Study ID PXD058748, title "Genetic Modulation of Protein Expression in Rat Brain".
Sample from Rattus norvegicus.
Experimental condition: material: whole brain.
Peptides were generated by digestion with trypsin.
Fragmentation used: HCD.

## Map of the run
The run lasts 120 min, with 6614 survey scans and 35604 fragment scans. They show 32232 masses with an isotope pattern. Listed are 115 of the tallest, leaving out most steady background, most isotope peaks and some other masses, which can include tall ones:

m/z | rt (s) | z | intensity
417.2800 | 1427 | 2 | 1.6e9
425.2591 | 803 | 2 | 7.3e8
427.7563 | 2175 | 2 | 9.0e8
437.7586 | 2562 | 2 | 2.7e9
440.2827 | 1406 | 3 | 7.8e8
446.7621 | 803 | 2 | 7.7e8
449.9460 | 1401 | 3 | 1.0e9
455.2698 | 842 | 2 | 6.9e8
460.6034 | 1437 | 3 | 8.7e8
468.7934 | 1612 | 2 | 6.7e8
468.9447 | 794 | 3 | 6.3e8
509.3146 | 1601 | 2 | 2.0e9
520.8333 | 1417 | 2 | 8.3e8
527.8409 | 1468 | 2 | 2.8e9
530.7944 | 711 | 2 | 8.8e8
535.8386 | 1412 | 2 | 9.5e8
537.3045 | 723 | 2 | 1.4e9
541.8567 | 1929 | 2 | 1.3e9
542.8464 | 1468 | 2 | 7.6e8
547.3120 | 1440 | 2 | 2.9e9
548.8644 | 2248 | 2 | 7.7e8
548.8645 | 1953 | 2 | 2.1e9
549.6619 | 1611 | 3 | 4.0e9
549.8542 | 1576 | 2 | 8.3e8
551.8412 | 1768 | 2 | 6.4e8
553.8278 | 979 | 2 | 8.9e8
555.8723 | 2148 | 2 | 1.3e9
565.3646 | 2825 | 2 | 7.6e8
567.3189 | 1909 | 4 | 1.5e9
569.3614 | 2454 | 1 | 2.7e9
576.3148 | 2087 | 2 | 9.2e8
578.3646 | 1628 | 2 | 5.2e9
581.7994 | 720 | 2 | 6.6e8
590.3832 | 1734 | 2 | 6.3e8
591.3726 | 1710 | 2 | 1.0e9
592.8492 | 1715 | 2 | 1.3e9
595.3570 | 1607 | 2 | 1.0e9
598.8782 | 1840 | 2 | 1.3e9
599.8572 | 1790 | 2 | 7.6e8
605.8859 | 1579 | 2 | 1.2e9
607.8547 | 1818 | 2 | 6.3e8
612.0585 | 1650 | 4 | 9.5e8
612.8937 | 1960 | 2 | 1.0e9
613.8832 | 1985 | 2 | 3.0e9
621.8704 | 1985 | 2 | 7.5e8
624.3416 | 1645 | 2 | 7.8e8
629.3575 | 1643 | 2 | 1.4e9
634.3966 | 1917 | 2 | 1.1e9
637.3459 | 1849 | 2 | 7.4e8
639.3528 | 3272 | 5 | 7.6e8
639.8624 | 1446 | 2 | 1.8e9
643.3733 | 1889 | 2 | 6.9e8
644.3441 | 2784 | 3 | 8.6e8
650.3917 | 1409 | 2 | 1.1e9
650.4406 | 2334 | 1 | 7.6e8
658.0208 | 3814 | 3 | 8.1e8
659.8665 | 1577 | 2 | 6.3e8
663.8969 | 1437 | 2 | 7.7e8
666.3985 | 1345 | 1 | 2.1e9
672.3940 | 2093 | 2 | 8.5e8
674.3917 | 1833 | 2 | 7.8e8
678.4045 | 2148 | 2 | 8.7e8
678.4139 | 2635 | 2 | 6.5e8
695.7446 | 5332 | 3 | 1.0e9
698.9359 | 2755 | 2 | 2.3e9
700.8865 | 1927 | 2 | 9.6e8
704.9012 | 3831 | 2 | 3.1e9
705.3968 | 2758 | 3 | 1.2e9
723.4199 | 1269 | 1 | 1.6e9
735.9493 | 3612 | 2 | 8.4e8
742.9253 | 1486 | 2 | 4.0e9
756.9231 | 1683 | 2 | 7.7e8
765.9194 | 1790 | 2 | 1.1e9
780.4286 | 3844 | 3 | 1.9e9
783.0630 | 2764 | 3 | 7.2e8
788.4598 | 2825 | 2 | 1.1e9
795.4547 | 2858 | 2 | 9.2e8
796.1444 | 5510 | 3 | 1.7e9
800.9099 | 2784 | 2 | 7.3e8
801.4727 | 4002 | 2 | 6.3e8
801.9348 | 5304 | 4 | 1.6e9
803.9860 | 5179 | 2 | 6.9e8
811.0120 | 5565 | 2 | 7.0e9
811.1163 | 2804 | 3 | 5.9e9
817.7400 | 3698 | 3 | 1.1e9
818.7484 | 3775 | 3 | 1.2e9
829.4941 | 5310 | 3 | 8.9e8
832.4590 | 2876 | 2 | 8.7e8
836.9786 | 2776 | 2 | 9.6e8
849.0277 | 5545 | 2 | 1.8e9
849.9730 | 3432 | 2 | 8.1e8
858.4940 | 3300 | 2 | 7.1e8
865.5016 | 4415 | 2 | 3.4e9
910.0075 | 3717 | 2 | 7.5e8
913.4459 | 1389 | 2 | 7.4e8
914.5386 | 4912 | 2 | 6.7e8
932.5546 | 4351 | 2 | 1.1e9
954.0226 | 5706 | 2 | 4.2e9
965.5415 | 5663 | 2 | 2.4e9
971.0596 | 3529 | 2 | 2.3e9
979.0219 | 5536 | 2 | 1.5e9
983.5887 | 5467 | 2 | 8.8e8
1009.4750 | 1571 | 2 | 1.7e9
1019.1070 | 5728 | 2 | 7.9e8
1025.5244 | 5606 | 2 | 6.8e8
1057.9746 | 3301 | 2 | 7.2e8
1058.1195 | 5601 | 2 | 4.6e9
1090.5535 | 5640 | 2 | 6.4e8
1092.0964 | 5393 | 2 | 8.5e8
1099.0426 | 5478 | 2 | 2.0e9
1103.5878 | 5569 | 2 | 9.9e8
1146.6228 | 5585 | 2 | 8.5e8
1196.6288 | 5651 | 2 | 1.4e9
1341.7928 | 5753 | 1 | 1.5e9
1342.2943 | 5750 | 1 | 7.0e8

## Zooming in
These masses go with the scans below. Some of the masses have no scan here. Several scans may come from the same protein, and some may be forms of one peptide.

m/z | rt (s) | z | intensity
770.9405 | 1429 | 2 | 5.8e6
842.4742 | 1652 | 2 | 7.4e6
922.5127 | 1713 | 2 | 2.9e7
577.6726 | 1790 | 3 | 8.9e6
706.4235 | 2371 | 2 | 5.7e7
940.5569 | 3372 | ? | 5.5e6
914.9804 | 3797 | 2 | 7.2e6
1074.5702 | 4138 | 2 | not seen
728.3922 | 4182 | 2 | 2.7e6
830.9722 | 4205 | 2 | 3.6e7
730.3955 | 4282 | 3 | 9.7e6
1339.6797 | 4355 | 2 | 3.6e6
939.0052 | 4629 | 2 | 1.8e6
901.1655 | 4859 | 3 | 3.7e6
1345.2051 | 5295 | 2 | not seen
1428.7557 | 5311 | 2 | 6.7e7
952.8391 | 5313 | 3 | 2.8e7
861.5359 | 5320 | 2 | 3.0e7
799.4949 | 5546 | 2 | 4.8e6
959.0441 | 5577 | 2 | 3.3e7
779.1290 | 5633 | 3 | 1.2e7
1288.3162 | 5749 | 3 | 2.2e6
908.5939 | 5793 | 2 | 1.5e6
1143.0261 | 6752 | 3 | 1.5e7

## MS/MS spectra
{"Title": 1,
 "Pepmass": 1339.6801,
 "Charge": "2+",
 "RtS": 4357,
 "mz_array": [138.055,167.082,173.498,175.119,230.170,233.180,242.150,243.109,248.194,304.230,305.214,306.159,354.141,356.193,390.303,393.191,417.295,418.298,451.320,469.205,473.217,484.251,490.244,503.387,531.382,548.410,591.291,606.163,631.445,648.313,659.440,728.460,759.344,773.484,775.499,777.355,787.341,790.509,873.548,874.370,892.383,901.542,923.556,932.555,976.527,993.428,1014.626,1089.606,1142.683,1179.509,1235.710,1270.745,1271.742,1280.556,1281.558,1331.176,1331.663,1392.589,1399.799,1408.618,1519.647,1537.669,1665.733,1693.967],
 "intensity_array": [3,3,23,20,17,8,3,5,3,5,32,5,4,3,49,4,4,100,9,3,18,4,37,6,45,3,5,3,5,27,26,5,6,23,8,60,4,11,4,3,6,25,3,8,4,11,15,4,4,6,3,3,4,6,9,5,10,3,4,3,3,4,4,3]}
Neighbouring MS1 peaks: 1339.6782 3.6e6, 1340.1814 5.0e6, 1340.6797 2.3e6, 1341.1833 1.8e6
Best candidate: (tmtpro)-LLQNQIQQQTWTDEGTPSMR (0.99)
Source protein: Leucyl-cystinyl aminopeptidase (Lnpep, P97629)
Fragment annotation: y1 = 175.119, internal LQ = 242.150, internal QN = 243.109, tag ion = 305.214, y2 = 306.159, internal LQN = 356.193, a1 = 390.303, y3 = 393.191, b1 = 418.298, y4-NH3 = 473.217, internal LQNQ = 484.251, y4 = 490.244, a2 = 503.387, b2 = 531.382, y5 = 591.291, a3 = 631.445, y6 = 648.313, b3 = 659.440, y7-H2O = 759.344, b4 = 773.484, y7 = 777.355, a5 = 873.548, y8-H2O = 874.370, y8 = 892.383, b5 = 901.542, y9 = 993.428, b6 = 1014.626, b7 = 1142.683, y10 = 1179.509, b8 = 1270.745, b8 M+1 = 1271.742, y11 = 1280.556, y11 M+1 = 1281.558, parent-NH3²⁺ = 1331.176, y12 = 1408.618, y13-NH3 = 1519.647

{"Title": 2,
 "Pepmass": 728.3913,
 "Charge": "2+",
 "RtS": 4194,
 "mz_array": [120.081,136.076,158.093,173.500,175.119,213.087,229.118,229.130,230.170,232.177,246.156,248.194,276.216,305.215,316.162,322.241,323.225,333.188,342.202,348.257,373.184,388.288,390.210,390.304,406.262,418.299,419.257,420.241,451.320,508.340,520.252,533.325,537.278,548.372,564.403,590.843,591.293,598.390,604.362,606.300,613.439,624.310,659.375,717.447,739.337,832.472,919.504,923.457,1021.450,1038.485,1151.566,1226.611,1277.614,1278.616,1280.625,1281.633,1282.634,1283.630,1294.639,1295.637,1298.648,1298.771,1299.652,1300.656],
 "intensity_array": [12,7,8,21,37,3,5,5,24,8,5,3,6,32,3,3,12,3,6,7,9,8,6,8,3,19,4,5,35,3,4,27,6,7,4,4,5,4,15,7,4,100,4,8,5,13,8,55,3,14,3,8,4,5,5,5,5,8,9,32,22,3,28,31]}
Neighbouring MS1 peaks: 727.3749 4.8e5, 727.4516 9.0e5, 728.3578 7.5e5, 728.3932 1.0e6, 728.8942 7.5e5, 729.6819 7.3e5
Best candidate: (tmtpro)-LDALDSFGSAR (0.99)
Source protein: Zinc finger CCCH-type containing 7B (Zc3h7b, A0ABK0L6W0)
Fragment annotation: immonium F = 120.081, y1-NH3 = 158.093, y1 = 175.119, internal LD = 229.118, y2-NH3 = 229.130, y2 = 246.156, tag ion = 305.215, y3-NH3 = 316.162, y3 = 333.188, y4-NH3 = 373.184, y4 = 390.210, a1 = 390.304, b1 = 418.299, y5-NH3 = 520.252, b2 = 533.325, y5 = 537.278, b3 = 604.362, y6-H2O = 606.300, y6 = 624.310, b4 = 717.447, y7 = 739.337, b5 = 832.472, b6 = 919.504, y9 = 923.457, y10-NH3 = 1021.450, y10 = 1038.485

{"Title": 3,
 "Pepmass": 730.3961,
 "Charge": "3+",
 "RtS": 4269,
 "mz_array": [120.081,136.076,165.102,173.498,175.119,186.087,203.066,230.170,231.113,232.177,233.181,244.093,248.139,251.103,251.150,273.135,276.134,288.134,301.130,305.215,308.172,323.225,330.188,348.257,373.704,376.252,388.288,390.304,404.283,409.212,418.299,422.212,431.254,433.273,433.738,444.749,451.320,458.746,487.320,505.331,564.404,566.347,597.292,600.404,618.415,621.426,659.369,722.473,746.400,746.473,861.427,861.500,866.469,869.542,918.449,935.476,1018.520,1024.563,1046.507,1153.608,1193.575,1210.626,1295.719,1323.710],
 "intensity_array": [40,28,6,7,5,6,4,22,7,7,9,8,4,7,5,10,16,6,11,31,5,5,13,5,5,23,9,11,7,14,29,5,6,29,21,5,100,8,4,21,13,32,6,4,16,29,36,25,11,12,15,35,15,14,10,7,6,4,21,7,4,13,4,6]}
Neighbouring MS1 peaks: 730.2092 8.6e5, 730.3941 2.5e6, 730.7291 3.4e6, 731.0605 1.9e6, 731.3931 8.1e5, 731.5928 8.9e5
Best candidate: (tmtpro)-ISLQDYEGLHYDK(tmtpro) (0.99)
Source protein: Diacylglycerol kinase iota (Dgki, F1MAB7)
Fragment annotation: immonium Y = 136.076, internal QD = 244.093, internal LH = 251.150, internal HY-CO = 273.135, internal HY = 301.130, tag ion = 305.215, internal GLH = 308.172, a1 = 390.304, b1 = 418.299, y4²⁺ = 433.738, y1 = 451.320, b2-H2O = 487.320, b2 = 505.331, y2 = 566.347, b3-H2O = 600.404, b3 = 618.415, b4 = 746.473, b12-NH3²⁺ = 861.427, b5 = 861.500, y4 = 866.469, b6 = 1024.563, b7 = 1153.608, b8 = 1210.626, a9 = 1295.719, b9 = 1323.710
Probably co-isolated: (tmtpro)-AGPESDGQFQFTGIK(tmtpro) (3+, m/z 730.73): b2 = 433.273, y2 = 564.404, y3 = 621.426, b4 = 659.369, y4 = 722.473, b5 = 746.400, y5 = 869.542, b7 = 918.449, b8 = 1046.507, b9 = 1193.575

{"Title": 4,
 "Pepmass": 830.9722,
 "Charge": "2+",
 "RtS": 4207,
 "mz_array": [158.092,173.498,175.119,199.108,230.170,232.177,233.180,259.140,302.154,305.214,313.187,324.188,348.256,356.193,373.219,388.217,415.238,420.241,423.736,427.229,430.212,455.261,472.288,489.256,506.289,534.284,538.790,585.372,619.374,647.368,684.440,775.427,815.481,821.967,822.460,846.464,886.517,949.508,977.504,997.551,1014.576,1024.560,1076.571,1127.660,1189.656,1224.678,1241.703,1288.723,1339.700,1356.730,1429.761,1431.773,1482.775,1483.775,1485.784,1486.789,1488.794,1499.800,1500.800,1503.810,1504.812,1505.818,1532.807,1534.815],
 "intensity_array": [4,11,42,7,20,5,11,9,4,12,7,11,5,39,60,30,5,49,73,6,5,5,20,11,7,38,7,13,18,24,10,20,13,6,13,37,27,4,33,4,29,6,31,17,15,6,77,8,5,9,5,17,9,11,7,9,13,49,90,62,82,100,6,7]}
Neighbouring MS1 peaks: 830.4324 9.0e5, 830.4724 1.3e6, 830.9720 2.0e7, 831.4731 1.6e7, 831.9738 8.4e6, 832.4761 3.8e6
Best candidate: (tmtpro)-DNIQAMVIVPTR (0.99)
Source protein: Probable ATP-dependent RNA helicase DDX6 (Ddx6, D3ZD73)
Fragment annotation: y1-NH3 = 158.092, y1 = 175.119, internal PT = 199.108, y2-NH3 = 259.140, internal AMV = 302.154, tag ion = 305.214, internal IQA = 313.187, y3-NH3 = 356.193, y3 = 373.219, internal AMVI = 415.238, b1 = 420.241, internal NIQA = 427.229, internal QAMV = 430.212, y4-NH3 = 455.261, y4 = 472.288, a2 = 506.289, b2 = 534.284, y5 = 585.372, a3 = 619.374, b3 = 647.368, y6 = 684.440, b4 = 775.427, y7 = 815.481, parent-H2O²⁺ = 821.967, parent-NH3²⁺ = 822.460, b5 = 846.464, y8 = 886.517, a6 = 949.508, b6 = 977.504, y9-NH3 = 997.551, y9 = 1014.576, b7 = 1076.571, y10 = 1127.660, b8 = 1189.656, y11-NH3 = 1224.678, y11 = 1241.703, b9 = 1288.723

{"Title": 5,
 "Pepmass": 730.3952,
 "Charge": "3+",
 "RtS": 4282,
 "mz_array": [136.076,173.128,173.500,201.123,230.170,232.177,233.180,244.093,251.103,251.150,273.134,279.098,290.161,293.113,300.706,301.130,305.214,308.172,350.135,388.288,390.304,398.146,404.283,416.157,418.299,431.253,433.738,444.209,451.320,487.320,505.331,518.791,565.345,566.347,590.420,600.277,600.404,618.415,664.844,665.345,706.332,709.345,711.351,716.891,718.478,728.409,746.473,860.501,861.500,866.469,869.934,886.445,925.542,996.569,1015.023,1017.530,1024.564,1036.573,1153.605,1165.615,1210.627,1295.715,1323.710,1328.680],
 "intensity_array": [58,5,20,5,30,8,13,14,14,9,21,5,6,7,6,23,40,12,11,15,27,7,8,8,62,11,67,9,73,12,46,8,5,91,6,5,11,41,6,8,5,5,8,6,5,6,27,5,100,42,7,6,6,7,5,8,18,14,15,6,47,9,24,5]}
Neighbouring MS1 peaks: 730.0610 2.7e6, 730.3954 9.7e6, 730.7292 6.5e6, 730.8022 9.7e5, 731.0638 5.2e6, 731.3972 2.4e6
Same precursor as scan 3 and at about the same time. Shared peaks include that scan's b6, b7, b8, b9, y1, y2, y4 and y4²⁺.
Best candidate: (tmtpro)-ISLQDYEGLHYDK(tmtpro) (0.99)
Source protein: Diacylglycerol kinase iota (Dgki, F1MAB7)
Fragment annotation: immonium Y = 136.076, internal SL-CO = 173.128, internal SL = 201.123, internal QD = 244.093, internal DY-CO = 251.103, internal LH = 251.150, internal HY-CO = 273.134, internal DY = 279.098, internal YE = 293.113, internal HY = 301.130, tag ion = 305.214, internal GLH = 308.172, internal YEG = 350.135, a1 = 390.304, internal HYD = 416.157, b1 = 418.299, y4²⁺ = 433.738, internal SLQD = 444.209, y1 = 451.320, b2-H2O = 487.320, b2 = 505.331, y6²⁺ = 518.791, y2 = 566.347, a3 = 590.420, b3-H2O = 600.404, b3 = 618.415, y8²⁺ = 664.844, y8²⁺ M+1 = 665.345, a4 = 718.478, b4 = 746.473, b5 = 861.500, y4 = 866.469, b12²⁺ = 869.934, y12²⁺ = 886.445, a6 = 996.569, b6 = 1024.564, y6 = 1036.573, b7 = 1153.605, y7 = 1165.615, b8 = 1210.627, a9 = 1295.715, b9 = 1323.710, y8 = 1328.680

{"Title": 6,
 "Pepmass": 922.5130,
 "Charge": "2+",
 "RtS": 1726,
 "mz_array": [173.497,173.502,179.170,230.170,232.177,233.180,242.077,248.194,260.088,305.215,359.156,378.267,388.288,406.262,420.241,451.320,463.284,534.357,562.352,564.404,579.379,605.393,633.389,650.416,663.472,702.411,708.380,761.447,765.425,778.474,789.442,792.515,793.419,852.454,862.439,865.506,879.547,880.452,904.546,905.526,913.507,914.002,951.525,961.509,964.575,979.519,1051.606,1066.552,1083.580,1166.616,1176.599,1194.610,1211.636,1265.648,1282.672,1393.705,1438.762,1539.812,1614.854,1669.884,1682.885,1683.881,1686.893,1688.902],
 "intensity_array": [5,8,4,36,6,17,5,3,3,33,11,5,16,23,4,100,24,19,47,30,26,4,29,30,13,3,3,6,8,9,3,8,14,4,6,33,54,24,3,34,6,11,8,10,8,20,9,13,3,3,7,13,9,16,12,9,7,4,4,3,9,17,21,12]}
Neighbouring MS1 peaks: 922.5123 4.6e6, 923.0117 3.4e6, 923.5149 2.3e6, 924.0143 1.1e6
Best candidate: (tmtpro)-TGVAC(cam)SVSQAQK(tmtpro) (0.99)
Source protein: Large ribosomal subunit protein uL6 (Rpl9, P17077)
Fragment annotation: tag ion = 305.215, a1 = 378.267, b1 = 406.262, y1 = 451.320, b2 = 463.284, a3 = 534.357, b3 = 562.352, y2 = 579.379, a4 = 605.393, b4 = 633.389, y3 = 650.416, y4-NH3 = 761.447, a5 = 765.425, y4 = 778.474, b5 = 793.419, a6 = 852.454, b6-H2O = 862.439, y5 = 865.506, b6 = 880.452, parent-H2O²⁺ = 913.507, parent-NH3²⁺ = 914.002, a7 = 951.525, b7-H2O = 961.509, y6 = 964.575, b7 = 979.519, y7 = 1051.606, b8 = 1066.552, a9 = 1166.616, b9-H2O = 1176.599, b9 = 1194.610, y8 = 1211.636, b10 = 1265.648, y9 = 1282.672, b11 = 1393.705, y11 = 1438.762

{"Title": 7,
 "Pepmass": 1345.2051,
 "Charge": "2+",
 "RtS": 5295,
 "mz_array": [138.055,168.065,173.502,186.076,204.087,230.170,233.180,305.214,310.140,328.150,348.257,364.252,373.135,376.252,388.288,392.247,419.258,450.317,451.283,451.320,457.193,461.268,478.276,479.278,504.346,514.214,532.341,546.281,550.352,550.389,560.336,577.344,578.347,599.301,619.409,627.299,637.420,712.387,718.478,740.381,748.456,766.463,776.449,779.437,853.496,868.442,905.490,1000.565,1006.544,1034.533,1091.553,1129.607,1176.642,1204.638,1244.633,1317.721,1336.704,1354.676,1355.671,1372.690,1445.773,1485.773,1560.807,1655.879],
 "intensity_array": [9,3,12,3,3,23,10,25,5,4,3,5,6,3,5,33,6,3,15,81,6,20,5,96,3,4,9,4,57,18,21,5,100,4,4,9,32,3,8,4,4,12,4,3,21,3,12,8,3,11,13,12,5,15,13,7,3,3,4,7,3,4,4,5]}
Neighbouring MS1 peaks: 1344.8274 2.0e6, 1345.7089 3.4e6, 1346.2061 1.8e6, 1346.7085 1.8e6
Best candidate: (tmtpro)-SSVPTEEGLIQDEFSESVK(tmtpro) (0.99)
Source protein: Leucyl-cystinyl aminopeptidase (Lnpep, P97629)
Fragment annotation: tag ion = 305.214, internal PTE-H2O = 310.140, internal PTE = 328.150, a1 = 364.252, internal QDE = 373.135, b1 = 392.247, a2 = 451.283, y1 = 451.320, internal PTEE = 457.193, b2-H2O = 461.268, b2 = 479.278, internal PTEEG = 514.214, a3 = 550.352, y2 = 550.389, b3-H2O = 560.336, b3 = 578.347, y3-H2O = 619.409, internal PTEEGL = 627.299, y3 = 637.420, y4-H2O = 748.456, y4 = 766.463, b5 = 776.449, y5 = 853.496, b6 = 905.490, y6 = 1000.565, a7 = 1006.544, b7 = 1034.533, b8 = 1091.553, y7 = 1129.607, a9 = 1176.642, b9 = 1204.638, y8 = 1244.633, b10 = 1317.721, parent-NH3²⁺ = 1336.704, y9-H2O = 1354.676, y9-NH3 = 1355.671, y9 = 1372.690, b11 = 1445.773, y10 = 1485.773, b12 = 1560.807, y12 = 1655.879

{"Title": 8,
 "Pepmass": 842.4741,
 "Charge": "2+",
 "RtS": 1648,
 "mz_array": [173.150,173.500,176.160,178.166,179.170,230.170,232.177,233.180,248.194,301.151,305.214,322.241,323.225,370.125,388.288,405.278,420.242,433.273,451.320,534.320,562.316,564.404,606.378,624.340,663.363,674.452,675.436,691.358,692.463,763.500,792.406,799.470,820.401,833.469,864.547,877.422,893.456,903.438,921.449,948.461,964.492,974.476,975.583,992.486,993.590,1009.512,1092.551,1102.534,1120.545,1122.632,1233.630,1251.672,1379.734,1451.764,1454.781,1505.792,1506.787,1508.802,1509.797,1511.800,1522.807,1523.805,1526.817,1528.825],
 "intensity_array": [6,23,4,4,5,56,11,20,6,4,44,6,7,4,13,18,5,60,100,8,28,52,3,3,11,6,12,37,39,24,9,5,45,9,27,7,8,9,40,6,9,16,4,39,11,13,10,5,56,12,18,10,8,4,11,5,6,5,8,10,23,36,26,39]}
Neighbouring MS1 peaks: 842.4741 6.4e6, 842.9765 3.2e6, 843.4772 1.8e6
Best candidate: (tmtpro)-QEEETAQLK(tmtpro) (0.99)
Source protein: RAB GTPase activating protein 1-like (Rabgap1l, A0A8I6AXS5)
Fragment annotation: internal TAQ = 301.151, tag ion = 305.214, a1 = 405.278, b1 = 433.273, y1 = 451.320, a2 = 534.320, b2 = 562.316, y2 = 564.404, a3 = 663.363, y3-H2O = 674.452, y3-NH3 = 675.436, b3 = 691.358, y3 = 692.463, y4 = 763.500, a4 = 792.406, b4 = 820.401, parent-H2O²⁺ = 833.469, y5 = 864.547, a5 = 893.456, b5-H2O = 903.438, b5 = 921.449, a6 = 964.492, b6-H2O = 974.476, y6-H2O = 975.583, b6 = 992.486, y6 = 993.590, a7 = 1092.551, b7-H2O = 1102.534, b7 = 1120.545, y7 = 1122.632, b8 = 1233.630, y8 = 1251.672

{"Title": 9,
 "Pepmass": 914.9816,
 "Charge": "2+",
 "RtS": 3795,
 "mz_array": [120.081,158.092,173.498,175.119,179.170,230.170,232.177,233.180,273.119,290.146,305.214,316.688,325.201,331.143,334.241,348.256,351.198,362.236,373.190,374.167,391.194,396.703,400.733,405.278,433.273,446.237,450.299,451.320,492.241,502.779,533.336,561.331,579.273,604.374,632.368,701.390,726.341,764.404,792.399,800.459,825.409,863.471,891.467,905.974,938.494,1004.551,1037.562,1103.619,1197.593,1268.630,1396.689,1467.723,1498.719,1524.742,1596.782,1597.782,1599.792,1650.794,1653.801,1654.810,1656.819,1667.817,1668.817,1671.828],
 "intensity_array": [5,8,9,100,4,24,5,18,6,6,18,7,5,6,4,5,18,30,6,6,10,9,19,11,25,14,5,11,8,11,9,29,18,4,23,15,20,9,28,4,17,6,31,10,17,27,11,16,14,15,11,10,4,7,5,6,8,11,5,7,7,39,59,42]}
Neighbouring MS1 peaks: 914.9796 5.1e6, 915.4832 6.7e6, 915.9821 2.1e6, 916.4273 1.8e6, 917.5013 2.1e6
Best candidate: (tmtpro)-GAQAC(cam)VLVFSTTDR (0.99)
Source protein: Ras-related protein Rab-23 (Rab23, D3ZRM5)
Fragment annotation: immonium F = 120.081, y1-NH3 = 158.092, y1 = 175.119, y2-NH3 = 273.119, y2 = 290.146, tag ion = 305.214, internal AC(cam)V = 331.143, a1 = 334.241, b1 = 362.236, internal C(cam)VL = 373.190, y3-NH3 = 374.167, y3 = 391.194, a2 = 405.278, b2 = 433.273, y4 = 492.241, a3 = 533.336, b3 = 561.331, y5 = 579.273, a4 = 604.374, b4 = 632.368, y6 = 726.341, a5 = 764.404, b5 = 792.399, y7 = 825.409, a6 = 863.471, b6 = 891.467, parent-H2O²⁺ = 905.974, y8 = 938.494, b7 = 1004.551, y9 = 1037.562, b8 = 1103.619, y10 = 1197.593, y11 = 1268.630, y12 = 1396.689, y13 = 1467.723

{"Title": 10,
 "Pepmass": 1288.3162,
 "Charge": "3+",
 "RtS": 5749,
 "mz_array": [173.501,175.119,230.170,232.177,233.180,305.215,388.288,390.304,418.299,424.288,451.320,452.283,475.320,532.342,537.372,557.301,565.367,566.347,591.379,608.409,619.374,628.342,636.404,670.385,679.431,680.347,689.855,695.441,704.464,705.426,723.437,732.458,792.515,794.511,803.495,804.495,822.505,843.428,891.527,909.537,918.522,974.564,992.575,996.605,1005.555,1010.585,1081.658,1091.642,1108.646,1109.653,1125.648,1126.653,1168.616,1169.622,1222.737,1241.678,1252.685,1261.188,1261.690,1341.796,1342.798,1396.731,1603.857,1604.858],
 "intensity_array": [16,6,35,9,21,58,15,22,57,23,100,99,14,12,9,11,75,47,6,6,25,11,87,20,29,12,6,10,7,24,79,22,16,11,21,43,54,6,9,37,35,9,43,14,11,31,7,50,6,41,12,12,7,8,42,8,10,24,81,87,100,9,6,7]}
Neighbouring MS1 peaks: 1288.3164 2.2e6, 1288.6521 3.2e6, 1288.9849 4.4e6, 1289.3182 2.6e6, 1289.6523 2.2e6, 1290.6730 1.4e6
Best candidate: (tmtpro)-DHLPPPGEETLILM(ox)C(cam)GPPPMIQFAC(cam)LPNLER (0.50); alternatively (tmtpro)-DHLPPPGEETLILMC(cam)GPPPM(ox)IQFAC(cam)LPNLER (0.10)
Too few site-determining ions to place the modification firmly.
Source protein: NADH-cytochrome b5 reductase 3 (Cyb5r3, P20070), if the peptide is right
Fragment annotation (top candidate): y1 = 175.119, tag ion = 305.215, b2 = 557.301, y5 = 628.342, b3 = 670.385, b10-H2O²⁺ = 680.347, y14²⁺ = 843.428, b12 = 1603.857, b12 M+1 = 1604.858

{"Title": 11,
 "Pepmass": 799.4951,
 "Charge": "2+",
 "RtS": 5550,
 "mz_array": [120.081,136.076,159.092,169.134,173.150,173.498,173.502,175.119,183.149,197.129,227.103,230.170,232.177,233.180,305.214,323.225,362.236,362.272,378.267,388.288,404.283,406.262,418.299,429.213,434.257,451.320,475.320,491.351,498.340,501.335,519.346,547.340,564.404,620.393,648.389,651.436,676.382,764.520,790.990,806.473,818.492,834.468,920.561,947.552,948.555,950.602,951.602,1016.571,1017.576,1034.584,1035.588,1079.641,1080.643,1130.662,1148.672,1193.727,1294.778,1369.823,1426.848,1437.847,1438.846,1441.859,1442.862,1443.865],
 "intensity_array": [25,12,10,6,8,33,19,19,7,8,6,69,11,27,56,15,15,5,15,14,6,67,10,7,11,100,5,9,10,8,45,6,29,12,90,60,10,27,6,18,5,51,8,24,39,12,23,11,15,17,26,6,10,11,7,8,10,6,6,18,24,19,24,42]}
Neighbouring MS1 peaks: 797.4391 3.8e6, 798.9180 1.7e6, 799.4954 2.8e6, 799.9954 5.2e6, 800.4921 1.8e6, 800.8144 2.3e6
Best candidate: (tmtpro)-TLEWLSLK(tmtpro) (0.99)
Source protein: Phosphatidylserine synthase 2 (Ptdss2, B2GV22)
Fragment annotation: immonium W = 159.092, tag ion = 305.214, a1 = 378.267, b1 = 406.262, internal LEW = 429.213, y1 = 451.320, a2 = 491.351, b2-H2O = 501.335, b2 = 519.346, y2 = 564.404, a3 = 620.393, b3 = 648.389, y3 = 651.436, y4 = 764.520, a4 = 806.473, b4 = 834.468, b5 = 947.552, y5 = 950.602, b6-H2O = 1016.571, b6 = 1034.584, y6 = 1079.641

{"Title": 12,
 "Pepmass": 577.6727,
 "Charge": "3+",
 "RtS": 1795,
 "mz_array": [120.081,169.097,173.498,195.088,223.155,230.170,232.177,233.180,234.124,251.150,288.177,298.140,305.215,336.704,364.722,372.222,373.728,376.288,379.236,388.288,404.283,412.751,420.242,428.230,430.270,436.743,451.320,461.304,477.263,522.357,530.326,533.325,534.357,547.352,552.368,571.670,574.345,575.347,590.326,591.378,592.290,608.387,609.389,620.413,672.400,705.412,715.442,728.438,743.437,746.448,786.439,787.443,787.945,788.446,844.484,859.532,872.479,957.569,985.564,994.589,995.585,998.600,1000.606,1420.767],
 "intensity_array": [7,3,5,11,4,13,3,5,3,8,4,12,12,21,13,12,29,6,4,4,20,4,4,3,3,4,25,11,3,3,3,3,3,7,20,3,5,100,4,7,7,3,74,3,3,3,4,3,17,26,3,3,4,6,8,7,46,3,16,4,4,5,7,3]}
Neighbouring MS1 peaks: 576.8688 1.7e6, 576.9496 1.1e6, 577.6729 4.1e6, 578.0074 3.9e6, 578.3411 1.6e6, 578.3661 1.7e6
Best candidate: (tmtpro)-VGNPAELHGTK(tmtpro) (0.99)
Source protein: Similar to RalBP1 associated Eps domain containing protein 2 (RalBP1-interacting protein 2) (Predicted) (Reps2, A6K2P2)
Fragment annotation: internal PA = 169.097, internal HG = 195.088, internal LH-CO = 223.155, internal LH = 251.150, internal PAE = 298.140, tag ion = 305.215, y4-H2O²⁺ = 364.722, y4²⁺ = 373.728, a1 = 376.288, b1 = 404.283, y5²⁺ = 430.270, y1 = 451.320, b2 = 461.304, y2-H2O = 534.357, a3 = 547.352, y2 = 552.368, parent-H2O³⁺ = 571.670, b3 = 575.347, b9²⁺ = 590.326, y3-H2O = 591.378, y3 = 609.389, b4 = 672.400, a5 = 715.442, y4-H2O = 728.438, b5 = 743.437, y4 = 746.448, a6 = 844.484, y5 = 859.532, b6 = 872.479, a7 = 957.569, b7 = 985.564

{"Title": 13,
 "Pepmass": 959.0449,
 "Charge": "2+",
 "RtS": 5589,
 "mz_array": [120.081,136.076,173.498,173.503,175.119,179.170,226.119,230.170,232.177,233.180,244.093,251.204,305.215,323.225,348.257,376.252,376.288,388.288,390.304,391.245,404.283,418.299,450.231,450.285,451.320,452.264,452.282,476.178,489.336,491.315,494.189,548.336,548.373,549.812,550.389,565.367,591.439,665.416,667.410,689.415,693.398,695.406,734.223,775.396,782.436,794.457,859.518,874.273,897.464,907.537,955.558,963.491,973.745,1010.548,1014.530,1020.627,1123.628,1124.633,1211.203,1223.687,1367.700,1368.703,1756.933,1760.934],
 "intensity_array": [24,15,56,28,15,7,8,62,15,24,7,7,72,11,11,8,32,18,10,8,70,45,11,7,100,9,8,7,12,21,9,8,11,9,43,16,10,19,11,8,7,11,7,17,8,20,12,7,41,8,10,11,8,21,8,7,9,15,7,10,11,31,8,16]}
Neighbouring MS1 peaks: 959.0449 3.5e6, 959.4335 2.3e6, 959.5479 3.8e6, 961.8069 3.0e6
Best candidate: (tmtpro)-VSGFSDLIEDVK(tmtpro) (0.99)
Source protein: N-chimaerin (Chn1, P30337)
Fragment annotation: immonium F = 120.081, tag ion = 305.215, a1 = 376.288, b1 = 404.283, y1 = 451.320, b2 = 491.315, b3 = 548.336, y2 = 550.389, y3 = 665.416, a4 = 667.410, b4 = 695.406, b5 = 782.436, y4 = 794.457, b6 = 897.464, y5 = 907.537, b7 = 1010.548, y6 = 1020.627, b8 = 1123.628, b10 = 1367.700

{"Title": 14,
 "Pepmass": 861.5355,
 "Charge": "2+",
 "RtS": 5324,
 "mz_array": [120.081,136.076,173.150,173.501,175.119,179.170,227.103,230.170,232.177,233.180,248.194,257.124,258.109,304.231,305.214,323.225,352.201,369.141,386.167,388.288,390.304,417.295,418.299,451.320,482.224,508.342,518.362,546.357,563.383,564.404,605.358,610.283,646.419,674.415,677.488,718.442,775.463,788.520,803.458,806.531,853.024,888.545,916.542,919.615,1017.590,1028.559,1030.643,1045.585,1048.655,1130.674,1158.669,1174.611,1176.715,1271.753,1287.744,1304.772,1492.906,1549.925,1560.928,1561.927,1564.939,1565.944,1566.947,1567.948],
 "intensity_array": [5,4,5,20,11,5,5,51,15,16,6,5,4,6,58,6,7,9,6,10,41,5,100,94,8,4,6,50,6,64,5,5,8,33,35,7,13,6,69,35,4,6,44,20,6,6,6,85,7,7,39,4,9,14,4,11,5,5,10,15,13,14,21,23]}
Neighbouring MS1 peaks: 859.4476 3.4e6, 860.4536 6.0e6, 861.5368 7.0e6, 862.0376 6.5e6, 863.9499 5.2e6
Best candidate: (tmtpro)-LQQEIEILK(tmtpro) (0.99)
Source protein: Coiled-coil domain-containing protein 93 (Ccdc93, Q5BJT7)
Fragment annotation: internal QQ = 257.124, internal QE = 258.109, tag ion = 305.214, internal QQE = 386.167, a1 = 390.304, b1 = 418.299, y1 = 451.320, a2 = 518.362, b2 = 546.357, y2 = 564.404, a3 = 646.419, b3 = 674.415, y3 = 677.488, a4 = 775.463, y4-H2O = 788.520, b4 = 803.458, y4 = 806.531, parent-NH3²⁺ = 853.024, a5 = 888.545, b5 = 916.542, y5 = 919.615, a6 = 1017.590, b6-NH3 = 1028.559, y6-H2O = 1030.643, b6 = 1045.585, y6 = 1048.655, a7 = 1130.674, b7 = 1158.669, y7 = 1176.715, b8 = 1271.753, y8-NH3 = 1287.744, y8 = 1304.772

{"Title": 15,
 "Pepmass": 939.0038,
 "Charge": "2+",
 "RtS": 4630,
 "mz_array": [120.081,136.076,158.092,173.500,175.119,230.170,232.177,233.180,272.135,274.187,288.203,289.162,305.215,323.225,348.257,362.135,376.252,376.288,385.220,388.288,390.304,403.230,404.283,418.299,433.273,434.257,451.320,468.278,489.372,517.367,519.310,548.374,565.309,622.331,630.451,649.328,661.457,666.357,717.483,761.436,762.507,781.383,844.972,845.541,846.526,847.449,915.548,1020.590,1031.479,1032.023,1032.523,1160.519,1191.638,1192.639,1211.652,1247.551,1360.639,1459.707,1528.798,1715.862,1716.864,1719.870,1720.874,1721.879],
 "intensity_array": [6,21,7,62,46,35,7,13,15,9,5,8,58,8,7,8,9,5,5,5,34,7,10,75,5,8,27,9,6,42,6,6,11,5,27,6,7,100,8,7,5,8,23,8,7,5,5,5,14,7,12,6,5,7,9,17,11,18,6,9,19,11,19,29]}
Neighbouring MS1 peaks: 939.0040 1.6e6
Best candidate: (tmtpro)-LVISESYDTYINR (0.99)
Source protein: Ubiquitin associated and SH3 domain containing, B (Ubash3b, A0A8I5YC04)
Fragment annotation: immonium Y = 136.076, y1-NH3 = 158.092, y1 = 175.119, y2-NH3 = 272.135, y2 = 289.162, tag ion = 305.215, y3-NH3 = 385.220, a1 = 390.304, b1 = 418.299, a2 = 489.372, b2 = 517.367, y4 = 565.309, b3 = 630.451, y5-NH3 = 649.328, y5 = 666.357, b4 = 717.483, y6 = 781.383, b5 = 846.526, b6-H2O = 915.548, y8 = 1031.479, y9 = 1160.519, b8 = 1211.652, y10 = 1247.551, y11 = 1360.639, y12 = 1459.707

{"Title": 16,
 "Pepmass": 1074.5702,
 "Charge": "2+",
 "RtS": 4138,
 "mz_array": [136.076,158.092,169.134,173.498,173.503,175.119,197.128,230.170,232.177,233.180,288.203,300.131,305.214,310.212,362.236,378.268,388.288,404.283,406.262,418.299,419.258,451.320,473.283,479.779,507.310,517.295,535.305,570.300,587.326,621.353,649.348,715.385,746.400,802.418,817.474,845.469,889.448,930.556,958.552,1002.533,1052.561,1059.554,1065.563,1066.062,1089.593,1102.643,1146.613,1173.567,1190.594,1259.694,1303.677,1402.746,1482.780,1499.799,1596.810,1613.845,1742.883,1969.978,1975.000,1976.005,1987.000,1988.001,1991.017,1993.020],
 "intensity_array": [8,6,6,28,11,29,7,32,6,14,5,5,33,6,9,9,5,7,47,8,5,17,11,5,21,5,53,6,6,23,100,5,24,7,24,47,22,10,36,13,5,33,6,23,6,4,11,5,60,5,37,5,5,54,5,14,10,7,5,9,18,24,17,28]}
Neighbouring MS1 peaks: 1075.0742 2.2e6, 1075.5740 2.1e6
Best candidate: (tmtpro)-TENPVIMGLSSQNGQLR (0.99)
Source protein: Probable ATP-dependent RNA helicase DDX6 (Ddx6, D3ZD73)
Fragment annotation: y1-NH3 = 158.092, internal PV-CO = 169.134, y1 = 175.119, internal PV = 197.128, y2 = 288.203, internal QNG = 300.131, tag ion = 305.214, internal PVI = 310.212, a1 = 378.268, b1 = 406.262, y4 = 473.283, a2 = 507.310, b2-H2O = 517.295, b2 = 535.305, y5-NH3 = 570.300, y5 = 587.326, a3 = 621.353, b3 = 649.348, y6 = 715.385, b4 = 746.400, y7 = 802.418, a5 = 817.474, b5 = 845.469, y8 = 889.448, a6 = 930.556, b6 = 958.552, y9 = 1002.533, y10 = 1059.554, parent-H2O²⁺ = 1065.563, parent-NH3²⁺ = 1066.062, b7 = 1089.593, b8 = 1146.613, y11-NH3 = 1173.567, y11 = 1190.594, b9 = 1259.694, y12 = 1303.677, y13 = 1402.746, y14-NH3 = 1482.780, y14 = 1499.799, y15-NH3 = 1596.810, y15 = 1613.845, y16 = 1742.883

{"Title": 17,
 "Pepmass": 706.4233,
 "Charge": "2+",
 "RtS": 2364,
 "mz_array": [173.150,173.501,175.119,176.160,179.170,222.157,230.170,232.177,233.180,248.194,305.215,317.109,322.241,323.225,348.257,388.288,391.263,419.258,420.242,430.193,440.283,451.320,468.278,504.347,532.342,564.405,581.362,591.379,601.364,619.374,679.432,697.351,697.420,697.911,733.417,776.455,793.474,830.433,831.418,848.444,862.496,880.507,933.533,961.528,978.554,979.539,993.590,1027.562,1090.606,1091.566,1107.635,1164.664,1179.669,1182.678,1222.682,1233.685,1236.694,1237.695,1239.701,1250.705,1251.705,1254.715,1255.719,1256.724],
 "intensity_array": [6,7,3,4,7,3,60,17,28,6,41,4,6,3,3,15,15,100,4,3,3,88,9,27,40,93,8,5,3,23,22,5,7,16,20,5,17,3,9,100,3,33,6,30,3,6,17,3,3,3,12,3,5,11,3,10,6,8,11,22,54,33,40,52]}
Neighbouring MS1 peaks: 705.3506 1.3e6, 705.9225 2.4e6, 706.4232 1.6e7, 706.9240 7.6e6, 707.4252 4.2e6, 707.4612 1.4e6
Best candidate: (tmtpro)-NLSNDLK(tmtpro) (0.99)
Source protein: Quinone oxidoreductase (Cryz, Q6AYT0)
Fragment annotation: tag ion = 305.215, internal SND = 317.109, a1 = 391.263, b1 = 419.258, internal LSND = 430.193, y1 = 451.320, a2 = 504.347, b2 = 532.342, y2 = 564.405, a3 = 591.379, b3-H2O = 601.364, b3 = 619.374, y3 = 679.432, parent-H2O²⁺ = 697.420, parent-NH3²⁺ = 697.911, b4 = 733.417, y4-NH3 = 776.455, y4 = 793.474, b5-H2O = 830.433, b5-NH3 = 831.418, b5 = 848.444, y5-H2O = 862.496, y5 = 880.507, a6 = 933.533, b6 = 961.528, y6 = 993.590

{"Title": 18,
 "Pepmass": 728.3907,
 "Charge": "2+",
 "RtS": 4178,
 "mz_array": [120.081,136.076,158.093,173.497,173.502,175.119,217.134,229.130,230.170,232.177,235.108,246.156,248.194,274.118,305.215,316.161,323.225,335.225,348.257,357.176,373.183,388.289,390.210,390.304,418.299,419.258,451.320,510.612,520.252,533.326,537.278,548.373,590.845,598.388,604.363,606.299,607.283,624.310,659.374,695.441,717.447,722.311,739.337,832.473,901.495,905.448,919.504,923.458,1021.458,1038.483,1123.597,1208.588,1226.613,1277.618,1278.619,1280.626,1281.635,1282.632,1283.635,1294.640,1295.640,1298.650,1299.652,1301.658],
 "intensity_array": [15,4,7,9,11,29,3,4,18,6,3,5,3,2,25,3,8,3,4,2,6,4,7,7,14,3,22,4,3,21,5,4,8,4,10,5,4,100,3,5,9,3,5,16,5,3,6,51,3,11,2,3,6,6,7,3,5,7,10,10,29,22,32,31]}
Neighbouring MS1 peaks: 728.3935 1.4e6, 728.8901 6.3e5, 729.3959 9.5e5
The same precursor as scan 2 and at about the same time. Shared peaks include scan 2's y1, y2, y4, y5, y6, y7, y9 and y10.
Best candidate: (tmtpro)-LDALDSFGSAR (0.99)
Source protein: Zinc finger CCCH-type containing 7B (Zc3h7b, A0ABK0L6W0)
Fragment annotation: immonium F = 120.081, y1-NH3 = 158.093, y1 = 175.119, y2-NH3 = 229.130, internal SF = 235.108, y2 = 246.156, tag ion = 305.215, y3-NH3 = 316.161, y4-NH3 = 373.183, y4 = 390.210, a1 = 390.304, b1 = 418.299, y5-NH3 = 520.252, b2 = 533.326, y5 = 537.278, b3 = 604.363, y6-H2O = 606.299, y6-NH3 = 607.283, y6 = 624.310, b4 = 717.447, y7-NH3 = 722.311, y7 = 739.337, b5 = 832.473, b6-H2O = 901.495, y9-H2O = 905.448, b6 = 919.504, y9 = 923.458, y10-NH3 = 1021.458, y10 = 1038.483, b8 = 1123.597

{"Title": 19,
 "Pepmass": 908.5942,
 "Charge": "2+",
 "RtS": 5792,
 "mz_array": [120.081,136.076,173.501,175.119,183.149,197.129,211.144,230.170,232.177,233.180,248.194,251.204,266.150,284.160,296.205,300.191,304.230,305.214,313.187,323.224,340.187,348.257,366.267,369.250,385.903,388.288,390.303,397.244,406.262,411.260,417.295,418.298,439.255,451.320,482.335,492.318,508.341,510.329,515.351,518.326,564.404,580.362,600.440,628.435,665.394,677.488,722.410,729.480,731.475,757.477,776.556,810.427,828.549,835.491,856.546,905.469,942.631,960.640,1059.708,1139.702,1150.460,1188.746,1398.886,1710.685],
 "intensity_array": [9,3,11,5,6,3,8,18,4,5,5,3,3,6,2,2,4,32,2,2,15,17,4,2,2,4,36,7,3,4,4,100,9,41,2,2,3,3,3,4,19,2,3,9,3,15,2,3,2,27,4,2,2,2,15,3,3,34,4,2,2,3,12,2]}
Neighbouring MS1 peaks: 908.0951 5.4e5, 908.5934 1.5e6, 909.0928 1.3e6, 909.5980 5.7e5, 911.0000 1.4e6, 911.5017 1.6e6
Best candidate: (tmtpro)-LPIEVPSVILK(tmtpro) (0.99)
Source protein: Family with sequence similarity 120 member C (Fam120c, A0A8I6A052)
Fragment annotation: internal PI-CO = 183.149, internal VP = 197.129, internal PI = 211.144, internal VPS-H2O = 266.150, internal VPS = 284.160, internal SVI = 300.191, tag ion = 305.214, internal PIE = 340.187, a1 = 390.303, internal PSVI = 397.244, b1 = 418.298, internal PIEV = 439.255, y1 = 451.320, internal PSVIL = 510.329, b2 = 515.351, y2 = 564.404, a3 = 600.440, b3 = 628.435, y3 = 677.488, a4 = 729.480, b4 = 757.477, y4 = 776.556, a5 = 828.549, b5 = 856.546, y6-H2O = 942.631, y6 = 960.640, y7 = 1059.708, b8 = 1139.702, y8 = 1188.746, y10 = 1398.886

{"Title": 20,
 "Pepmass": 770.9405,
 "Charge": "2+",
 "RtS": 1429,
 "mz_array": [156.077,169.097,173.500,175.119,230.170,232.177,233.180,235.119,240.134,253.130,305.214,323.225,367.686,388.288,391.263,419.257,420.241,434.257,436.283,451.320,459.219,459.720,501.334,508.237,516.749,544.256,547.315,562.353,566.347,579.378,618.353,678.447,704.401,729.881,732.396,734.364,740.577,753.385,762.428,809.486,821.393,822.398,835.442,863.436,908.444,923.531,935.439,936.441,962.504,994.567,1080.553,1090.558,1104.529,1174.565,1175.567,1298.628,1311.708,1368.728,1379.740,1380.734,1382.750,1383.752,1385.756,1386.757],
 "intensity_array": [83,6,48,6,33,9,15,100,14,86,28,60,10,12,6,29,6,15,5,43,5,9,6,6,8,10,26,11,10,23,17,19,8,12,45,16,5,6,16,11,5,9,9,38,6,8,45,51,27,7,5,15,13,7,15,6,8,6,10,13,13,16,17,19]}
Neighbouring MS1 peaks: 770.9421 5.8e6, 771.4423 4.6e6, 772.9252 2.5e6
Best candidate: (tmtpro)-NQANMVQK(tmtpro) (0.99)
Source protein: Diacylglycerol kinase iota (Dgki, F1MAB7)
Fragment annotation: tag ion = 305.214, a1 = 391.263, b1 = 419.257, y1 = 451.320, b2 = 547.315, y2-NH3 = 562.353, y2 = 579.378, b3 = 618.353, y3 = 678.447, a4 = 704.401, b4 = 732.396, parent-NH3²⁺ = 762.428, y4 = 809.486, a5 = 835.442, b5 = 863.436, y5 = 923.531, b6 = 962.504, y6 = 994.567, b7 = 1090.558

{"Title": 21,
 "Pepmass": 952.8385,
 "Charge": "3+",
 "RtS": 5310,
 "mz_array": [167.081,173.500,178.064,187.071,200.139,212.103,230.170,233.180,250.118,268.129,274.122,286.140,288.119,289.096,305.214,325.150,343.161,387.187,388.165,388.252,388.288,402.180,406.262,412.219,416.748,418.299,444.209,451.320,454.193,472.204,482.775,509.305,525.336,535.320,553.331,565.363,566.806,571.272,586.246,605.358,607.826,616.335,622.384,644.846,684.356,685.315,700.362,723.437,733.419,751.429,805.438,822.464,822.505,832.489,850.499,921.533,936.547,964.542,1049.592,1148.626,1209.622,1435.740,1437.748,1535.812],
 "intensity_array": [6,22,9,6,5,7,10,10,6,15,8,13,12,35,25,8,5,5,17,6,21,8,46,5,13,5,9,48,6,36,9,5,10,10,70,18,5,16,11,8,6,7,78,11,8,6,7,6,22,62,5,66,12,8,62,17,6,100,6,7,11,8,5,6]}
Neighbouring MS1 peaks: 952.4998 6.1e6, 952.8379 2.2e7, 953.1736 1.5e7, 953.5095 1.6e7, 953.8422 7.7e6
Best candidate: (tmtpro)-TFPTVNPSTGEVIC(cam)QVAEGNK(tmtpro) (0.99)
Source protein: Aldehyde dehydrogenase, mitochondrial (Aldh2, P11884)
Fragment annotation: internal GE = 187.071, internal NP = 212.103, internal PST-H2O = 268.129, internal IC(cam) = 274.122, internal PST = 286.140, internal TGE = 288.119, internal C(cam)Q = 289.096, tag ion = 305.214, internal PSTG = 343.161, internal TGEV = 387.187, internal C(cam)QV = 388.165, internal IC(cam)Q = 402.180, b1 = 406.262, internal PTVN = 412.219, y1 = 451.320, internal PSTGE = 472.204, a2 = 525.336, b2-H2O = 535.320, b2 = 553.331, y2 = 565.363, internal PSTGEV = 571.272, y3-NH3 = 605.358, y3 = 622.384, a4 = 723.437, b4-H2O = 733.419, b4 = 751.429, y5-NH3 = 805.438, y5 = 822.464, a5 = 822.505, b5-H2O = 832.489, b5 = 850.499, y6 = 921.533, a6 = 936.547, b6 = 964.542, y7 = 1049.592, b8 = 1148.626, y8 = 1209.622, b11 = 1435.740

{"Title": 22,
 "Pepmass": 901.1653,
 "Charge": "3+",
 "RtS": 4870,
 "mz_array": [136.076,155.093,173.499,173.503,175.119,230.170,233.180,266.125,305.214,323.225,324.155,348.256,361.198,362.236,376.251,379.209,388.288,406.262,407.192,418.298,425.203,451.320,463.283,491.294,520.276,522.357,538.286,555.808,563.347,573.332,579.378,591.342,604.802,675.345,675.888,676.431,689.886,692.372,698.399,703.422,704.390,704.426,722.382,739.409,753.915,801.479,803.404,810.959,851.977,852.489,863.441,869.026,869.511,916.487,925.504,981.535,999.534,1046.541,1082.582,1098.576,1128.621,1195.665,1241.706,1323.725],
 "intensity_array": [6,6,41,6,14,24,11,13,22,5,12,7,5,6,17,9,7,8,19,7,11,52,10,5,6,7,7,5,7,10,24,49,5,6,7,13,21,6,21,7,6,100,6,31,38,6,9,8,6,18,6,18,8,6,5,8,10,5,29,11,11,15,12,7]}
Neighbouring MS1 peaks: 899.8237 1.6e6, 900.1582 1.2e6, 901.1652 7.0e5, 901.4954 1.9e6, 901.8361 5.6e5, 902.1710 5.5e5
Best candidate: (tmtpro)-ASQLPPETLHQITELC(cam)GAK(tmtpro) (0.99)
Source protein: Similar to RalBP1 associated Eps domain containing protein 2 (RalBP1-interacting protein 2) (Predicted) (Reps2, A6K2P2)
Fragment annotation: internal HQ = 266.125, tag ion = 305.214, internal PPE = 324.155, a1 = 348.256, b1 = 376.251, internal LHQ = 379.209, internal PPET = 425.203, y1 = 451.320, b2 = 463.283, y2 = 522.357, internal PPETL = 538.286, a3 = 563.347, b3-H2O = 573.332, y3 = 579.378, b3 = 591.342, internal PPETLH = 675.345, a4 = 676.431, b10²⁺ = 689.886, y16³⁺ = 704.390, b4 = 704.426, y4-NH3 = 722.382, y4 = 739.409, b11²⁺ = 753.915, b5 = 801.479, b13-H2O²⁺ = 851.977, y5 = 852.489, b14²⁺ = 925.504, y6 = 981.535, y15²⁺ = 999.534, y7 = 1082.582, b8 = 1128.621, y8 = 1195.665, b9 = 1241.706, y9 = 1323.725

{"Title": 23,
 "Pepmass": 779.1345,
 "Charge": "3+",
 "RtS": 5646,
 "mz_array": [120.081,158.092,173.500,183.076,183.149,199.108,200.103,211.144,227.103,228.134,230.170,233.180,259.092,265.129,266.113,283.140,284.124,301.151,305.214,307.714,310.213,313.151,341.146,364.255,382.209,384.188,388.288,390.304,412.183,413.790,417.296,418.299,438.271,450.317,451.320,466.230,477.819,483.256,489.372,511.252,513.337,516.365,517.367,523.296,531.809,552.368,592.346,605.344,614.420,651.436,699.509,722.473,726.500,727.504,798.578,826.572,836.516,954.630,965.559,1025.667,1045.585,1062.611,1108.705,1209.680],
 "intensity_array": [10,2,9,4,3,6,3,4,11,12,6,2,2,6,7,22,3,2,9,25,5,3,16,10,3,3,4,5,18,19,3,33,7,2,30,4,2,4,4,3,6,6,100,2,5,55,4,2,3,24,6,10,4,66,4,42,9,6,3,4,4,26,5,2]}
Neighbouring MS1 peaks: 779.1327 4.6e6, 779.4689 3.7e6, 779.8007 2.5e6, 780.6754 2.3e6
Best candidate: (tmtpro)-LVPLVQATFPENAVTK(tmtpro) (0.99)
Source protein: Ankyrin 1 (Ank1, A0A8I5ZJ94)
Fragment annotation: immonium F = 120.081, internal PL-CO = 183.149, internal PE-CO = 199.108, internal QA = 200.103, internal PL = 211.144, internal PE = 227.103, internal VQ = 228.134, internal QAT-H2O = 283.140, internal QAT = 301.151, tag ion = 305.214, internal VPL = 310.213, internal PEN = 341.146, a1 = 390.304, internal PENA = 412.183, b1 = 418.299, internal PLVQ = 438.271, y1 = 451.320, a2 = 489.372, internal PENAV = 511.252, b2 = 517.367, y7-NH3²⁺ = 523.296, y7²⁺ = 531.809, y2 = 552.368, y8²⁺ = 605.344, b3 = 614.420, y3 = 651.436, a4 = 699.509, y4 = 722.473, b4 = 727.504, a5 = 798.578, b5 = 826.572, y5 = 836.516, b6 = 954.630, y6 = 965.559, b7 = 1025.667, y7-NH3 = 1045.585, y7 = 1062.611, b8-H2O = 1108.705, y8 = 1209.680

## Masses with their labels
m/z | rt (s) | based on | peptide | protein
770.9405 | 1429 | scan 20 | (tmtpro)-NQANMVQK(tmtpro) | Dgki
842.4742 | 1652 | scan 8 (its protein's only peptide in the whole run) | (tmtpro)-QEEETAQLK(tmtpro) | Rabgap1l (rests on one peptide)
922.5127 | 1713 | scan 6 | (tmtpro)-TGVAC(cam)SVSQAQK(tmtpro) | Rpl9
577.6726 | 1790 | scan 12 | (tmtpro)-VGNPAELHGTK(tmtpro) | Reps2
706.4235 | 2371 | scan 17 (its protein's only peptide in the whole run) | (tmtpro)-NLSNDLK(tmtpro) | Cryz (rests on one peptide)
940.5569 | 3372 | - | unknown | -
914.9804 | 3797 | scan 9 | (tmtpro)-GAQAC(cam)VLVFSTTDR | Rab23
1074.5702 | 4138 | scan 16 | (tmtpro)-TENPVIMGLSSQNGQLR | Ddx6
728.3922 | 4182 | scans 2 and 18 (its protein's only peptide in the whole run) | (tmtpro)-LDALDSFGSAR | Zc3h7b (rests on one peptide)
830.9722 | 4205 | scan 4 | (tmtpro)-DNIQAMVIVPTR | Ddx6
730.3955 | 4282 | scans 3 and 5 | (tmtpro)-ISLQDYEGLHYDK(tmtpro) | Dgki
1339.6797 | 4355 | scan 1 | (tmtpro)-LLQNQIQQQTWTDEGTPSMR | Lnpep
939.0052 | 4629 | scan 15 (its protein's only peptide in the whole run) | (tmtpro)-LVISESYDTYINR | Ubash3b (rests on one peptide)
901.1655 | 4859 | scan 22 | (tmtpro)-ASQLPPETLHQITELC(cam)GAK(tmtpro) | Reps2
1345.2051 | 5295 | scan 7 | (tmtpro)-SSVPTEEGLIQDEFSESVK(tmtpro) | Lnpep
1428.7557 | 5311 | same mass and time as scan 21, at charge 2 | (tmtpro)-TFPTVNPSTGEVIC(cam)QVAEGNK(tmtpro) | Aldh2
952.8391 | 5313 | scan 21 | (tmtpro)-TFPTVNPSTGEVIC(cam)QVAEGNK(tmtpro) | Aldh2
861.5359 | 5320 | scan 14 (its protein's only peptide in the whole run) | (tmtpro)-LQQEIEILK(tmtpro) | Ccdc93 (rests on one peptide)
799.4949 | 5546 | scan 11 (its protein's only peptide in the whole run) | (tmtpro)-TLEWLSLK(tmtpro) | Ptdss2 (rests on one peptide)
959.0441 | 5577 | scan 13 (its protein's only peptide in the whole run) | (tmtpro)-VSGFSDLIEDVK(tmtpro) | Chn1 (rests on one peptide)
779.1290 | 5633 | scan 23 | (tmtpro)-LVPLVQATFPENAVTK(tmtpro) | Ank1
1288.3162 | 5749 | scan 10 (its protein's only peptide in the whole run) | (tmtpro)-DHLPPPGEETLILM(ox)C(cam)GPPPMIQFAC(cam)LPNLER (only a guess) | Cyb5r3, if the peptide is right (rests on one peptide)
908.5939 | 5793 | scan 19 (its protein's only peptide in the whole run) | (tmtpro)-LPIEVPSVILK(tmtpro) | Fam120c (rests on one peptide)
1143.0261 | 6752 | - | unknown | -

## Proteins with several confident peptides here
- Scans 1 and 7: 2 peptides of Leucyl-cystinyl aminopeptidase (Lnpep, P97629). These scans cover residues 335-353 and 798-817 of its 1025 residues.
- Scans 3, 5 and 20: 2 peptides of Diacylglycerol kinase iota (Dgki, F1MAB7). These scans cover residues 692-699 and 726-738 of its 1050 residues.
- Scans 4 and 16: 2 peptides of Probable ATP-dependent RNA helicase DDX6 (Ddx6, D3ZD73). These scans cover residues 6-22 and 163-174 of its 483 residues.
- Scans 12 and 22: 2 peptides of Similar to RalBP1 associated Eps domain containing protein 2 (RalBP1-interacting protein 2) (Predicted) (Reps2, A6K2P2). These scans cover residues 68-86 and 137-147 of its 649 residues.